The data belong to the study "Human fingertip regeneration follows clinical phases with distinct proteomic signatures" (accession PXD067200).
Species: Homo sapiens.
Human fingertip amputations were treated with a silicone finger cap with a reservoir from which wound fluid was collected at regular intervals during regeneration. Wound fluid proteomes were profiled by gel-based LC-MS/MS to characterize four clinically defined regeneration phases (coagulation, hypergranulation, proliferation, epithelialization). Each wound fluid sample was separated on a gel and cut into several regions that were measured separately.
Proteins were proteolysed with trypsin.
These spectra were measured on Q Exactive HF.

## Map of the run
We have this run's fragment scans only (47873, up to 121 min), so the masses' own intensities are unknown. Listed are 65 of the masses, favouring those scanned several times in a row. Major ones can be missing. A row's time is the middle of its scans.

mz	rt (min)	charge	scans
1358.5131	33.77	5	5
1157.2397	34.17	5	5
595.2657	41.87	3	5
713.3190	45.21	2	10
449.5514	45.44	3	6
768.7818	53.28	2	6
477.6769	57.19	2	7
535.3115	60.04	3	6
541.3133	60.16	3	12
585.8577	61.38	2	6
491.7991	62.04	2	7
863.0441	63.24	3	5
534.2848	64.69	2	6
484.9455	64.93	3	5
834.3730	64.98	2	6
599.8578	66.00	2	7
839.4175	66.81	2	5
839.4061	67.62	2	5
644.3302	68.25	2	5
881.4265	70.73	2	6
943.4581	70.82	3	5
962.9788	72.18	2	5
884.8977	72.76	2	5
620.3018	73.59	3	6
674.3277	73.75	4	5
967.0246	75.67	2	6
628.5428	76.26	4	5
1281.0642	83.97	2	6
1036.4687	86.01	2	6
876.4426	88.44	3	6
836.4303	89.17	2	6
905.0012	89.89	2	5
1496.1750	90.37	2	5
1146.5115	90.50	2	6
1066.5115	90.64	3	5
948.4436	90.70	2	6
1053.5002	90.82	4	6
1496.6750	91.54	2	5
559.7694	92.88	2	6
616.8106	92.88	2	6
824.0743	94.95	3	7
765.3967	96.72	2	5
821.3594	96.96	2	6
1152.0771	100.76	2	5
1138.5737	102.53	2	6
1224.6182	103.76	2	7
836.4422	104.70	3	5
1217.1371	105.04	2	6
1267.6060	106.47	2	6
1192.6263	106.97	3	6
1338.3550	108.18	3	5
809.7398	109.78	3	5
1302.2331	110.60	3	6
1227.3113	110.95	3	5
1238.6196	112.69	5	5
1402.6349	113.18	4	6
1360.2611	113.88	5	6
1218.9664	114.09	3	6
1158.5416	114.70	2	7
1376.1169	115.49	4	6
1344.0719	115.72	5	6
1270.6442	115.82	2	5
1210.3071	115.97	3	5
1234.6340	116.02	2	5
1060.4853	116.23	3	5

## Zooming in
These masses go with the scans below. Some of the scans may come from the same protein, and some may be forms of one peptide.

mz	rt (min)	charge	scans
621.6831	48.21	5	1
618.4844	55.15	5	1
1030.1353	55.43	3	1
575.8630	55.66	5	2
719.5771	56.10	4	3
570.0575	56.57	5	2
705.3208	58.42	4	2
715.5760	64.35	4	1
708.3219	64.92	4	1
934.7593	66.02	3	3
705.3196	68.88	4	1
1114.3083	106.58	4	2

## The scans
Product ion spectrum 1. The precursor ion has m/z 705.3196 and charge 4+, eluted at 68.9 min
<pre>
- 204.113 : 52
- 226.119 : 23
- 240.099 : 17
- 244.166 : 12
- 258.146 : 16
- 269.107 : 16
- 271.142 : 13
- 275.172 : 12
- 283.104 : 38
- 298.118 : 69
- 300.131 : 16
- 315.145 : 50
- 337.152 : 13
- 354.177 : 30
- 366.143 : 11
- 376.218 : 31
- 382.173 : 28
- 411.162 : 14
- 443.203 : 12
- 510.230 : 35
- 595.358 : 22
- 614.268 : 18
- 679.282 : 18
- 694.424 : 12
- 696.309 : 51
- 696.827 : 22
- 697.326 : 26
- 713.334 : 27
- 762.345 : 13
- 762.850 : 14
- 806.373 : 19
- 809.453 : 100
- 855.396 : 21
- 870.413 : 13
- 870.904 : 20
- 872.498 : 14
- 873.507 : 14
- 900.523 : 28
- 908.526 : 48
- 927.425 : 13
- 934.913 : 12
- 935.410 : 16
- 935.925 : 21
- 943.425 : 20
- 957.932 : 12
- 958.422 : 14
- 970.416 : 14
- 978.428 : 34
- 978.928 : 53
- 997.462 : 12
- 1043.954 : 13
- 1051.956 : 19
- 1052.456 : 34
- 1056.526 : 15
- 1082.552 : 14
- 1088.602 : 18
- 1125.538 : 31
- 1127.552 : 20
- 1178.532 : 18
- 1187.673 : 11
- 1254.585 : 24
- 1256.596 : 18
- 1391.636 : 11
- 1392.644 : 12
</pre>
First choice: WQEGNVFSC[Carbamidomethyl]SVMHEALHNH[Oxidation]YTQK
Confidence: more likely than not
Marked peaks: {"275.172": "y2", "376.218": "y3", "806.373": "y6", "943.425": "y7", "1056.526": "y8", "1127.552": "y9", "1256.596": "y10", "697.326": "y11(2+)", "762.850": "y12(2+)", "935.925": "y15(2+)", "315.145": "b2", "258.146": "y2-17", "970.416": "y16-18(2+)", "1043.954": "y17-18(2+)", "298.118": "b2-17", "696.309": "b6-18"}

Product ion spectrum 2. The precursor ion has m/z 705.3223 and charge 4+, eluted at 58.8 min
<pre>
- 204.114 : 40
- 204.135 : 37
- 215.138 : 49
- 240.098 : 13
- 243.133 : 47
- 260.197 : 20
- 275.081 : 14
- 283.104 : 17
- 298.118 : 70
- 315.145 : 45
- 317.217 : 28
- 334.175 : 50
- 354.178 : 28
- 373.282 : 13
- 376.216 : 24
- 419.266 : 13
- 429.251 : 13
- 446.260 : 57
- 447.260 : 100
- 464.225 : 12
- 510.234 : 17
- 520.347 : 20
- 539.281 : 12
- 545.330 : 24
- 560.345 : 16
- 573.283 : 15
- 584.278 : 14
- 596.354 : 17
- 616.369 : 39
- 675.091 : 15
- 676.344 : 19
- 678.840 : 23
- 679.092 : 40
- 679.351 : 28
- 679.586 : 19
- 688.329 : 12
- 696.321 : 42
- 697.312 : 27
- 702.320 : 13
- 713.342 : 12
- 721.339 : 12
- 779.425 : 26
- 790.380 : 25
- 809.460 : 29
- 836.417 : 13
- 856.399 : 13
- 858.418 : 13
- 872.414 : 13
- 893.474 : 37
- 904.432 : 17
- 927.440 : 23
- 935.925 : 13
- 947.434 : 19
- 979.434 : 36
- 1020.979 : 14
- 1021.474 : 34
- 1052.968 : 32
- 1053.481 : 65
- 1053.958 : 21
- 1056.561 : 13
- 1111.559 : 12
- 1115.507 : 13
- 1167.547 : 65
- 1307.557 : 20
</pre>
First choice: WQQGNVFSC[Carbamidomethyl]SVM[Oxidation]HEALHNHYTQK isolated at M+1
Confidence: highly likely
Marked peaks: {"376.216": "y3", "539.281": "y4", "676.344": "y5", "790.380": "y6", "927.440": "y7", "464.225": "y7(2+)", "1111.559": "y9", "935.925": "y15(2+)", "979.434": "y16(2+)", "1052.968": "y17(2+)", "702.320": "y17(3+)", "315.145": "b2", "713.342": "b6", "947.434": "b8", "298.118": "b2-17", "334.175": "VFS internal"}

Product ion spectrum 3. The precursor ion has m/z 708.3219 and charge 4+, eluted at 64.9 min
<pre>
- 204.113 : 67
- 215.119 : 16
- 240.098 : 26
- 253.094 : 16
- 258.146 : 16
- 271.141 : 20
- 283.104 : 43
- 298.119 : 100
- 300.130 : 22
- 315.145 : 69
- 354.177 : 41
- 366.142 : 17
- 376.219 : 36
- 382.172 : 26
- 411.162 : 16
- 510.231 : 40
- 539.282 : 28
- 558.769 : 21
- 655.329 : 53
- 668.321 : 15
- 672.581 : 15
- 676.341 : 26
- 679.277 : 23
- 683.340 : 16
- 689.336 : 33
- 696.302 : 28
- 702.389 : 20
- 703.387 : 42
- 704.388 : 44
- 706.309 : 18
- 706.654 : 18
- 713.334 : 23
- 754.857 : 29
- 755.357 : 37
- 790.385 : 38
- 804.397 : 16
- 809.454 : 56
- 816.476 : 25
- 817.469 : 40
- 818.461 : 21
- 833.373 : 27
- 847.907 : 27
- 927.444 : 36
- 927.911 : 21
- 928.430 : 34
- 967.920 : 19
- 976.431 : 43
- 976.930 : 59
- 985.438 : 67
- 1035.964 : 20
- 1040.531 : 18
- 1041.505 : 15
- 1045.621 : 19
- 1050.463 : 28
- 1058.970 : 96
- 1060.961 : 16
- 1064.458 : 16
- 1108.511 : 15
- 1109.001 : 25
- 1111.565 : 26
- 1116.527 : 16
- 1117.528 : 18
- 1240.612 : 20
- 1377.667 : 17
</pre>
First choice: WQEGNVFS[Formyl]C[Carbamidomethyl]SVMHEALHNHYTQK
Confidence: highly likely
Marked peaks: {"376.219": "y3", "539.282": "y4", "676.341": "y5", "790.385": "y6", "927.444": "y7", "1040.531": "y8", "1111.565": "y9", "1240.612": "y10", "1377.667": "y11", "689.336": "y11(2+)", "754.857": "y12(2+)", "804.397": "y13(2+)", "847.907": "y14(2+)", "985.438": "y16(2+)", "1058.970": "y17(2+)", "706.309": "y17(3+)", "1108.511": "y18(2+)", "315.145": "b2", "258.146": "y2-17", "976.930": "y16-17(2+)", "1050.463": "y17-17(2+)", "298.119": "b2-17", "271.141": "GNV internal", "755.357": "y12(2+) isotope"}

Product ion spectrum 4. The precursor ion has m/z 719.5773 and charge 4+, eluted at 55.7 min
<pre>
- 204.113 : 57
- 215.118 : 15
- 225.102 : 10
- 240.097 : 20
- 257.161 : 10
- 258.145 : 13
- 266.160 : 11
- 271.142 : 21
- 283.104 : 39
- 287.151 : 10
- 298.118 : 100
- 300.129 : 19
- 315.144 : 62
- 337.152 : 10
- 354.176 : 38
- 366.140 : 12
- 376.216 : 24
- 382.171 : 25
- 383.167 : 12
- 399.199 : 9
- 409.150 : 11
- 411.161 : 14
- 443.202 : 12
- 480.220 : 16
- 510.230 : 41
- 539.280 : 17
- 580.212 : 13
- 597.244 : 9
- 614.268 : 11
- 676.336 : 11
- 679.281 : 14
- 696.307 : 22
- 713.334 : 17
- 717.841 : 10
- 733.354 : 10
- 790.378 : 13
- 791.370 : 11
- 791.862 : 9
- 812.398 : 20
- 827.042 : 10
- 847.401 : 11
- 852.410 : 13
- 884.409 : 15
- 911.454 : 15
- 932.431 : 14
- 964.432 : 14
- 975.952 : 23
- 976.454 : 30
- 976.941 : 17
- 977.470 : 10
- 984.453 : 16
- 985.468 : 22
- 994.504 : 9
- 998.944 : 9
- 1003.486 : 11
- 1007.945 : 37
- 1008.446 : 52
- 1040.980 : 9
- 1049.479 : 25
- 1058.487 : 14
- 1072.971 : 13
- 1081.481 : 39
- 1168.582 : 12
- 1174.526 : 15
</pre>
First choice: WQEGNVFSC[Carbamidomethyl]SVM[Oxidation]HEALH[Carbamidomethyl]NHYTQK
Confidence: less likely
Also possible: WQEGNVFSC[Carbamidomethyl]SVM[Oxidation]HEALHNH[Carbamidomethyl]YTQK (less likely)
Positional isomers that this scan does not fully resolve.
Marked peaks for the leading candidate: {"376.216": "y3", "539.280": "y4", "676.336": "y5", "790.378": "y6", "984.453": "y7", "1168.582": "y9", "717.841": "y11(2+)", "791.370": "y12(2+)", "884.409": "y14(2+)", "964.432": "y15(2+)", "1007.945": "y16(2+)", "1081.481": "y17(2+)", "315.144": "b2", "257.161": "y2-18", "258.145": "y2-17", "852.410": "y14-64(2+)", "932.431": "y15-64(2+)", "998.944": "y16-18(2+)", "1049.479": "y17-64(2+)", "1072.971": "y17-17(2+)", "298.118": "b2-17", "597.244": "b5-18", "696.307": "b6-18", "287.151": "a2", "1008.446": "y16(2+) isotope"}

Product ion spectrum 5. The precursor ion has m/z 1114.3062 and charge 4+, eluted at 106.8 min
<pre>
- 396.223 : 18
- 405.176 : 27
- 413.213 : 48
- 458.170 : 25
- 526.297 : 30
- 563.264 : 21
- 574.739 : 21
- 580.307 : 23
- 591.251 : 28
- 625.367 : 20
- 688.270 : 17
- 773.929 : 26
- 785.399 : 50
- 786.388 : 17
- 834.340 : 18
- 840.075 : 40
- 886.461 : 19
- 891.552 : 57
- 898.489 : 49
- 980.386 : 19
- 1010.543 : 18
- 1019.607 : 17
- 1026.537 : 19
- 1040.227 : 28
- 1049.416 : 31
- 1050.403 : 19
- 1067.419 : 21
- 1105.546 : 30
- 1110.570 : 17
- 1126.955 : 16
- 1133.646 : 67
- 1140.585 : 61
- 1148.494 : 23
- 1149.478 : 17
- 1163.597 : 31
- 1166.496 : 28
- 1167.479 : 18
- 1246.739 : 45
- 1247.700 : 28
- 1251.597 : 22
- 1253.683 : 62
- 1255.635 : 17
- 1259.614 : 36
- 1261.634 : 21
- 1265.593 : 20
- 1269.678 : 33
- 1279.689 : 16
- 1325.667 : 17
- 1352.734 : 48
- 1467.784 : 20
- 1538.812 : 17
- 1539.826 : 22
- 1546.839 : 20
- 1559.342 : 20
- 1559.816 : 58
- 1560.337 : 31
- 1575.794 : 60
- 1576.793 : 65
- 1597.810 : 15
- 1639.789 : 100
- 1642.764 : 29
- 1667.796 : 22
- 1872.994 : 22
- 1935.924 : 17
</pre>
First choice: AGFEWNEDGAGTTPSPGLQPAHLTFPLDYHLNQPFIFVLR isolated at M+1
Confidence: less likely
Also possible: AGFEWNEDGAGTTPSPGLQ[Deamidated]PAHLTFPLDYHLNQPFIFVLR (less likely)
Marked peaks for the leading candidate: {"891.552": "y7", "1019.607": "y8", "1133.646": "y9", "1246.739": "y10", "1546.839": "y12", "773.929": "y12(2+)", "1269.678": "y21(2+)", "1559.342": "y27(2+)", "405.176": "b4", "591.251": "b5", "834.340": "b7", "688.270": "b6-17", "563.264": "a5"}

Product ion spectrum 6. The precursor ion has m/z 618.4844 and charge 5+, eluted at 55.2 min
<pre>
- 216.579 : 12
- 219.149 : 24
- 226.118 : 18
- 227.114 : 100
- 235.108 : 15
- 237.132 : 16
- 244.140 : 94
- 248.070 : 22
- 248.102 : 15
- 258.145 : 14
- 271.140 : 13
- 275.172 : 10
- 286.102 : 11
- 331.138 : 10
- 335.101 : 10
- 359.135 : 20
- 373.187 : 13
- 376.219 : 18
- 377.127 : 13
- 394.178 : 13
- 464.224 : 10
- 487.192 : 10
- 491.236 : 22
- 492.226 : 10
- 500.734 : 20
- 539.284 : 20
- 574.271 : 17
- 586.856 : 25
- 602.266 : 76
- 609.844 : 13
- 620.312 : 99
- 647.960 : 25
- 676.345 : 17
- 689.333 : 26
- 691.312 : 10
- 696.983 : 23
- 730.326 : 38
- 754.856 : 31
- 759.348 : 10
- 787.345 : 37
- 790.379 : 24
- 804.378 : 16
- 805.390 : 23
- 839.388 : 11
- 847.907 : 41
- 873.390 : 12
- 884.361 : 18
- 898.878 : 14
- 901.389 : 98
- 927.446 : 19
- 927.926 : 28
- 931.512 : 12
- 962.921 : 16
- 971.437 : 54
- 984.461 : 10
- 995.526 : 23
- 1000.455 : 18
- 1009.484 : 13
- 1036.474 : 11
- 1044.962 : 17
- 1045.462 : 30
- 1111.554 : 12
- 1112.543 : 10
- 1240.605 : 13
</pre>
First choice: [Carbamyl]-SRWQEGNVFSC[Carbamidomethyl]SVMHEALHNHYTQK
Confidence: less likely
Marked peaks: {"275.172": "y2", "376.219": "y3", "539.284": "y4", "676.345": "y5", "226.118": "y5(3+)", "790.379": "y6", "927.446": "y7", "464.224": "y7(2+)", "1111.554": "y9", "1240.605": "y10", "689.333": "y11(2+)", "754.856": "y12(2+)", "804.378": "y13(2+)", "847.907": "y14(2+)", "927.926": "y15(2+)", "971.437": "y16(2+)", "647.960": "y16(3+)", "1044.962": "y17(2+)", "696.983": "y17(3+)", "730.326": "b5", "787.345": "b6", "394.178": "b6(2+)", "901.389": "b7", "1000.455": "b8", "500.734": "b8(2+)", "574.271": "b9(2+)", "258.145": "y2-17", "839.388": "y14-17(2+)", "962.921": "y16-17(2+)", "1036.474": "y17-17(2+)", "884.361": "b7-17", "492.226": "b8-17(2+)", "759.348": "a6", "873.390": "a7", "235.108": "FS internal", "248.070": "SC[Carbamidomethyl] internal", "271.140": "GNV internal", "335.101": "SC[Carbamidomethyl]S internal", "1045.462": "y17(2+) isotope"}

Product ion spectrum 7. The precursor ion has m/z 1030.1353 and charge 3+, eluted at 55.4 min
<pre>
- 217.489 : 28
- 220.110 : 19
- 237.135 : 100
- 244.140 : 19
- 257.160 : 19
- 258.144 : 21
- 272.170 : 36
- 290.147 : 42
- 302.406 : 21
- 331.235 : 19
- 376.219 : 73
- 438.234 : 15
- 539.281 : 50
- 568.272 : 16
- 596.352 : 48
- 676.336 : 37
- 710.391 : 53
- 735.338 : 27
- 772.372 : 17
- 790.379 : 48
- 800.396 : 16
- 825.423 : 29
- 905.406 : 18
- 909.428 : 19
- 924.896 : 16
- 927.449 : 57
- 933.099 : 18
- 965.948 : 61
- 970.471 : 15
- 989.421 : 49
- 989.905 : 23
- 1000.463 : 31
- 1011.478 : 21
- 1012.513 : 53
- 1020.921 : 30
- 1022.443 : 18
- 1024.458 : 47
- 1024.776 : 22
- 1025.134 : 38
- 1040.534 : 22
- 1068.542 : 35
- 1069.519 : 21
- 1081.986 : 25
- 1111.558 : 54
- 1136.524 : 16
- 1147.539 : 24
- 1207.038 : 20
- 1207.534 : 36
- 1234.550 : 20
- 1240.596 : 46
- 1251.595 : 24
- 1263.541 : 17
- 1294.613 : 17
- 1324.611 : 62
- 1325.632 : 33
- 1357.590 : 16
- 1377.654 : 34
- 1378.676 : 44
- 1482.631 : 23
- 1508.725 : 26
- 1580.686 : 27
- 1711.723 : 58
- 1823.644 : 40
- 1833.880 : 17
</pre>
First choice: no reliable match

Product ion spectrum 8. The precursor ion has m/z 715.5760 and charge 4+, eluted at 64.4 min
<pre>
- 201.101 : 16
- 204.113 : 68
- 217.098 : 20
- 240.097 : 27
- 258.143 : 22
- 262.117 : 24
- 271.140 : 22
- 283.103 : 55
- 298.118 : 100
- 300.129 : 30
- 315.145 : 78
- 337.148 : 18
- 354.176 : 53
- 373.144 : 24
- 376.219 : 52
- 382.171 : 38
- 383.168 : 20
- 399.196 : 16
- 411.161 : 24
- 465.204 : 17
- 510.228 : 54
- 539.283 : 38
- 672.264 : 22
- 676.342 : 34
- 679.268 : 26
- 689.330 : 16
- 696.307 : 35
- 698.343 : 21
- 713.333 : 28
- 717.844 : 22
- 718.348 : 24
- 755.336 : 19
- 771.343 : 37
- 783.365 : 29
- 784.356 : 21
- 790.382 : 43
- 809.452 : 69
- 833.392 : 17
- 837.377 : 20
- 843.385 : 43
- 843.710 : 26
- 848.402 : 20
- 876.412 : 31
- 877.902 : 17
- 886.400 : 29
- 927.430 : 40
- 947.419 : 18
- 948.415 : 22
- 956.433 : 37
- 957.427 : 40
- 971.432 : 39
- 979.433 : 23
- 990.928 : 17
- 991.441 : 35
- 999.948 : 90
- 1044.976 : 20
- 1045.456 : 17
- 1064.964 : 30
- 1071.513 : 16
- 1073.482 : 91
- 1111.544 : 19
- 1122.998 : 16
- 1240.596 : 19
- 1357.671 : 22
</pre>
Relative to scan 3, this peptide measures about 29.02 Da heavier. Recurring here: that scan's b2, y3, y4, y5, y6, y7, y9 and y10. Shifted by that mass, divided by the ion's charge: that scan's y16(2+) to 999.948, y17(2+) to 1073.482, y18(2+) to 1122.998.
First choice: WQEGNVFSC[Carbamidomethyl]SVMH[Carbamidomethyl]EALHNHYTQK
Confidence: about even
Also possible: WQEGNVFSC[Carbamidomethyl]SVM[Carbamidomethyl]HEALHNHYTQK (less likely); WQEGNVFSC[Carbamidomethyl]SVMHE[Carbamidomethyl]ALHNHYTQK (less likely)
Positional isomers that this scan does not fully resolve.
Marked peaks for the leading candidate: {"376.219": "y3", "539.283": "y4", "676.342": "y5", "790.382": "y6", "927.430": "y7", "1111.544": "y9", "1240.596": "y10", "717.844": "y11(2+)", "783.365": "y12(2+)", "876.412": "y14(2+)", "956.433": "y15(2+)", "999.948": "y16(2+)", "1073.482": "y17(2+)", "1122.998": "y18(2+)", "315.145": "b2", "948.415": "b8", "258.143": "y2-17", "947.419": "y15-18(2+)", "990.928": "y16-18(2+)", "991.441": "y16-17(2+)", "1064.964": "y17-17(2+)", "298.118": "b2-17", "696.307": "b6-18", "843.385": "b7-18", "271.140": "GNV internal", "718.348": "y11(2+) isotope"}

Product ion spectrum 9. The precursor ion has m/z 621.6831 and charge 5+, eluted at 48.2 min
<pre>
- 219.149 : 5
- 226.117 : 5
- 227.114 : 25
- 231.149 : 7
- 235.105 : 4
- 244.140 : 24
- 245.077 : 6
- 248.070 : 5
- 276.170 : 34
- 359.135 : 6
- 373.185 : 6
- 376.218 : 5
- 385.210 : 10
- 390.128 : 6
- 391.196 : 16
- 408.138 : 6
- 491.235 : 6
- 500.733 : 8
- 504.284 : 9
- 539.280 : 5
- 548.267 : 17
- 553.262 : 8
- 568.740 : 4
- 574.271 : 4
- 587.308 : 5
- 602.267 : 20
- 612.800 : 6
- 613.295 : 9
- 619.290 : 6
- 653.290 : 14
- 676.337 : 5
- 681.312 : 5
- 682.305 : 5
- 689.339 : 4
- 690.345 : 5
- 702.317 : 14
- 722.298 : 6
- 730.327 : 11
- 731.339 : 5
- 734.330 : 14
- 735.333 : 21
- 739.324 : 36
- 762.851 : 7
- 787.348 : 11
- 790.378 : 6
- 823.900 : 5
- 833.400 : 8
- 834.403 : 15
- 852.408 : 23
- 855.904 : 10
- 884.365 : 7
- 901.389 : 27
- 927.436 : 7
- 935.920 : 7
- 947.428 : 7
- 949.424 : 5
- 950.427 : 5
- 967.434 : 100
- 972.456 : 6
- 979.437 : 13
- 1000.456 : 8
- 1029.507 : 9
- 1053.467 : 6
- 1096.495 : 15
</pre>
First choice: no peptide assigned

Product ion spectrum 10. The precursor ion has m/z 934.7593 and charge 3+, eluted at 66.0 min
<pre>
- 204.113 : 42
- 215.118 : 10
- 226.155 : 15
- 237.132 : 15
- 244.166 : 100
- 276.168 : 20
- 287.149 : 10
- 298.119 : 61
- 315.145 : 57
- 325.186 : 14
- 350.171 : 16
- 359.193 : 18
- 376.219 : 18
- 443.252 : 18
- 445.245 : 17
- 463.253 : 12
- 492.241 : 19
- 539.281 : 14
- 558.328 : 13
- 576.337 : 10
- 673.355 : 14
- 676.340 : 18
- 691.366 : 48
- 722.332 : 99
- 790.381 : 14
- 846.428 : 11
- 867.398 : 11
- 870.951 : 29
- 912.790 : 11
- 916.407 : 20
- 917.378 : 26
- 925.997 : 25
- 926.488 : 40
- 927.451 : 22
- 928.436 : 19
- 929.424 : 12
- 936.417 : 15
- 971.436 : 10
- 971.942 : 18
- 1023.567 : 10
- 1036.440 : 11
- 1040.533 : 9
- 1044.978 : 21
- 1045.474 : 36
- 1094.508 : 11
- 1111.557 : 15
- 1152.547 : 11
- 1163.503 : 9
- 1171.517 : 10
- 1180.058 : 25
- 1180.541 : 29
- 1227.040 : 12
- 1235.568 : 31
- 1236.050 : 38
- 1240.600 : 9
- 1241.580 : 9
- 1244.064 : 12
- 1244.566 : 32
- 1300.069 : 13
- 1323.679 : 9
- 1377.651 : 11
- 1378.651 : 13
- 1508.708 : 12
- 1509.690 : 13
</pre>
Against scan 3, this peptide measures about 28.00 Da lighter. Recurring here: that scan's y4, y5, y6, y7, y8, y9, y10 and y11. Shifted by that mass, divided by the ion's charge: scan 3's y16(2+) to 971.436, y17(2+) to 1044.978, y18(2+) to 1094.508.
First choice: WQEGNVFSC[Carbamidomethyl]SVMHEALHNHYTQK
Confidence: highly likely
Also possible: WQQGNVFSC[Carbamidomethyl]SVMHEALHNHYTQK isolated at M+1 (less likely)
More than one peptide fits the precursor and some of the fragments.
Marked peaks for the leading candidate: {"376.219": "y3", "539.281": "y4", "676.340": "y5", "790.381": "y6", "927.451": "y7", "1040.533": "y8", "1111.557": "y9", "1240.600": "y10", "1377.651": "y11", "1508.708": "y12", "971.436": "y16(2+)", "1044.978": "y17(2+)", "1094.508": "y18(2+)", "1180.058": "y20(2+)", "1244.566": "y21(2+)", "315.145": "b2", "359.193": "y3-17", "1036.440": "y17-17(2+)", "1171.517": "y20-17(2+)", "1235.568": "y21-18(2+)", "1236.050": "y21-17(2+)", "1300.069": "y22-17(2+)", "298.119": "b2-17", "929.424": "b16-18(2+)", "287.149": "a2", "971.942": "y16(2+) isotope", "1045.474": "y17(2+) isotope", "1378.651": "y11 isotope"}

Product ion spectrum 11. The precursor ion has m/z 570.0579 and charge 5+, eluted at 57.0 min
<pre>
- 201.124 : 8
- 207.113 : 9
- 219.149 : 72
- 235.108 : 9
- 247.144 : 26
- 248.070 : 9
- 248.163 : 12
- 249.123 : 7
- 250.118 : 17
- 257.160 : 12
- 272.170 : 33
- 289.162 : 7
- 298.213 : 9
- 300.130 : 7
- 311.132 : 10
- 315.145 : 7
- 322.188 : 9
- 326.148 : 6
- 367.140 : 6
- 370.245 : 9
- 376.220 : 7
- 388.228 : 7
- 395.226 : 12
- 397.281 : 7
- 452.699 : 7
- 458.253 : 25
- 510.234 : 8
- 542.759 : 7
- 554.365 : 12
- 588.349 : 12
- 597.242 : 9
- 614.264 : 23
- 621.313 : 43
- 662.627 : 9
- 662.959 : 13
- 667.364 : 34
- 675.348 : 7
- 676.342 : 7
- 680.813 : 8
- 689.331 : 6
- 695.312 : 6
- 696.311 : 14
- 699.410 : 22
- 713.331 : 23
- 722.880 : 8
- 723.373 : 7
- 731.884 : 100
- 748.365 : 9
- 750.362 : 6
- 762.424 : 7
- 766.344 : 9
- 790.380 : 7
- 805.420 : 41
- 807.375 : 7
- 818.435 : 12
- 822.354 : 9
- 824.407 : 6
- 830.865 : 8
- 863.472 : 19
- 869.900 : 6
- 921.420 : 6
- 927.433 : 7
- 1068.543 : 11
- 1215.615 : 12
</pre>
First choice: WQEGNVFSC[Carbamidomethyl]S[Formyl]VM[Oxidation]HEALHNHYTQK
Confidence: less likely
Marked peaks: {"376.220": "y3", "676.342": "y5", "790.380": "y6", "927.433": "y7", "689.331": "y11(2+)", "869.900": "y14(2+)", "662.627": "y16(3+)", "315.145": "b2", "257.160": "y2-18", "680.813": "y11-17(2+)", "597.242": "b5-18", "696.311": "b6-18", "662.959": "y16(3+) isotope"}

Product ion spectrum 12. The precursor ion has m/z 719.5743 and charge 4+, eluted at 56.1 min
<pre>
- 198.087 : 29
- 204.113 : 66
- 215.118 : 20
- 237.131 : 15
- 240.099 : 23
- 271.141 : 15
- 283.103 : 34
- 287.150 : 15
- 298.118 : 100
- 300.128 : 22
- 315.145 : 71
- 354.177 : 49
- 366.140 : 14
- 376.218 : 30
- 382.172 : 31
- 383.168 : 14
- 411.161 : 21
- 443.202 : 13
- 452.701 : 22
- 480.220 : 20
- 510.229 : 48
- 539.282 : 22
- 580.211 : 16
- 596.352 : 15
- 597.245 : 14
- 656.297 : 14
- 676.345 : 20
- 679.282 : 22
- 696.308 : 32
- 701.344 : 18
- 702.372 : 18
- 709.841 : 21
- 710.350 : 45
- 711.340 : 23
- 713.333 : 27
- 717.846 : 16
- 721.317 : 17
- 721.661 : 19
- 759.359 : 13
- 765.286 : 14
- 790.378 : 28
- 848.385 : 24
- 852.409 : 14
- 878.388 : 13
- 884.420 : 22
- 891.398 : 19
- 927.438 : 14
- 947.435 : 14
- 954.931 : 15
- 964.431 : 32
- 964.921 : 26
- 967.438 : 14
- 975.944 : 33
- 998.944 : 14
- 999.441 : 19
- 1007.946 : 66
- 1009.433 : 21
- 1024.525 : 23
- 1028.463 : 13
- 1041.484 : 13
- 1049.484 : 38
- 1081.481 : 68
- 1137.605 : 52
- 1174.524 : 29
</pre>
First choice: WQEGNVFSC[Carbamidomethyl]SVM[Oxidation]H[Carbamidomethyl]EALHNHYTQK
Confidence: about even
Also possible: WQEGNVFSC[Carbamidomethyl]SVM[Oxidation]HE[Carbamidomethyl]ALHNHYTQK (less likely); WQEGNVFSC[Carbamidomethyl]SVM[Oxidation]HEALH[Carbamidomethyl]NHYTQK (less likely)
Positional isomers that this scan does not fully resolve.
Marked peaks for the leading candidate: {"376.218": "y3", "539.282": "y4", "676.345": "y5", "790.378": "y6", "927.438": "y7", "717.846": "y11(2+)", "884.420": "y14(2+)", "964.431": "y15(2+)", "1007.946": "y16(2+)", "1081.481": "y17(2+)", "721.317": "y17(3+)", "315.145": "b2", "975.944": "y16-64(2+)", "998.944": "y16-18(2+)", "999.441": "y16-17(2+)", "1049.484": "y17-64(2+)", "298.118": "b2-17", "597.245": "b5-18", "696.308": "b6-18", "287.150": "a2", "271.141": "GNV internal"}

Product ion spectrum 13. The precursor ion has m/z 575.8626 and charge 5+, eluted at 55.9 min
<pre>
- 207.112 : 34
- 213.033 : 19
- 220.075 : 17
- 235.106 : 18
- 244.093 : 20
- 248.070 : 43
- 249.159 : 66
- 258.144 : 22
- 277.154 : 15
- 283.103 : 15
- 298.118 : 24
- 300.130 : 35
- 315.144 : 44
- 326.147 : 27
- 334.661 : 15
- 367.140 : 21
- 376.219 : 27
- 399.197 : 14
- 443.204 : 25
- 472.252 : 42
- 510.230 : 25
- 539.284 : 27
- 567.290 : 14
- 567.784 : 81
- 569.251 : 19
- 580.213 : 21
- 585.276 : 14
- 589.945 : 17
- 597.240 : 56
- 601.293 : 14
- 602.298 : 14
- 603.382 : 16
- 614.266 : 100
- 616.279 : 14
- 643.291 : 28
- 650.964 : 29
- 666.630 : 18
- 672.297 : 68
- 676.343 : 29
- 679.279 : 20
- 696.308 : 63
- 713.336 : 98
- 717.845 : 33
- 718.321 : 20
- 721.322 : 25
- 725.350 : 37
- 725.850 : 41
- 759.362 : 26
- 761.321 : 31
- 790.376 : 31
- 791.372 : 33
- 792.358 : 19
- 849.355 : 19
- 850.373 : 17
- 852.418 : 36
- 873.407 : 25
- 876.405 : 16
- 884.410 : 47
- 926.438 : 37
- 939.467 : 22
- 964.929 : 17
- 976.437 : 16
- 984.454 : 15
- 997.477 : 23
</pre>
Against scan 10, the neutral mass is about 73.02 Da heavier. Recurring here: that scan's b2, y3, y4, y5 and y6.
First choice: WQEGNVFSC[Carbamidomethyl]SVM[Oxidation]HEALH[Carbamidomethyl]NHYTQK
Confidence: about even
Also possible: WQEGNVFSC[Carbamidomethyl]SVM[Oxidation]H[Carbamidomethyl]EALHNHYTQK (less likely)
Positional isomers that this scan does not fully resolve.
Marked peaks for the leading candidate: {"376.219": "y3", "539.284": "y4", "676.343": "y5", "790.376": "y6", "984.454": "y7", "717.845": "y11(2+)", "791.372": "y12(2+)", "884.410": "y14(2+)", "589.945": "y14(3+)", "643.291": "y15(3+)", "672.297": "y16(3+)", "721.322": "y17(3+)", "792.358": "y19(3+)", "315.144": "b2", "258.144": "y2-17", "759.362": "y12-64(2+)", "852.418": "y14-64(2+)", "298.118": "b2-17", "597.240": "b5-18", "696.308": "b6-18"}

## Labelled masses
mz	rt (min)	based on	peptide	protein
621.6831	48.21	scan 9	unknown	-
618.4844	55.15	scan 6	[Carbamyl]-SRWQEGNVFSC[Carbamidomethyl]SVMHEALHNHYTQK (only a guess)	IGHG4, if the peptide is right
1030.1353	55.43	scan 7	unknown	-
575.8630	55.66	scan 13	WQEGNVFSC[Carbamidomethyl]SVM[Oxidation]HEALH[Carbamidomethyl]NHYTQK (uncertain)	IGHG4, if the peptide is right
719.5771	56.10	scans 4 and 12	WQEGNVFSC[Carbamidomethyl]SVM[Oxidation]H[Carbamidomethyl]EALHNHYTQK (only a guess)	IGHG4, if the peptide is right
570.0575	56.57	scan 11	WQEGNVFSC[Carbamidomethyl]S[Formyl]VM[Oxidation]HEALHNHYTQK (only a guess)	IGHG4, if the peptide is right
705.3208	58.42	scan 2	WQQGNVFSC[Carbamidomethyl]SVM[Oxidation]HEALHNHYTQK isolated at M+1	Immunoglobulin gamma-1 heavy chain (P0DOX5) (or a close relative)
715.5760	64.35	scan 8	WQEGNVFSC[Carbamidomethyl]SVMH[Carbamidomethyl]EALHNHYTQK (uncertain)	IGHG4, if the peptide is right
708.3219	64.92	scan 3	WQEGNVFS[Formyl]C[Carbamidomethyl]SVMHEALHNHYTQK	IGHG4
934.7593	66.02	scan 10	WQEGNVFSC[Carbamidomethyl]SVMHEALHNHYTQK	IGHG4
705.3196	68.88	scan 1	WQEGNVFSC[Carbamidomethyl]SVMHEALHNH[Oxidation]YTQK (uncertain)	IGHG4, if the peptide is right
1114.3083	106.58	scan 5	AGFEWNEDGAGTTPSPGLQPAHLTFPLDYHLNQPFIFVLR isolated at M+1 (only a guess)	SERPINF1, if the peptide is right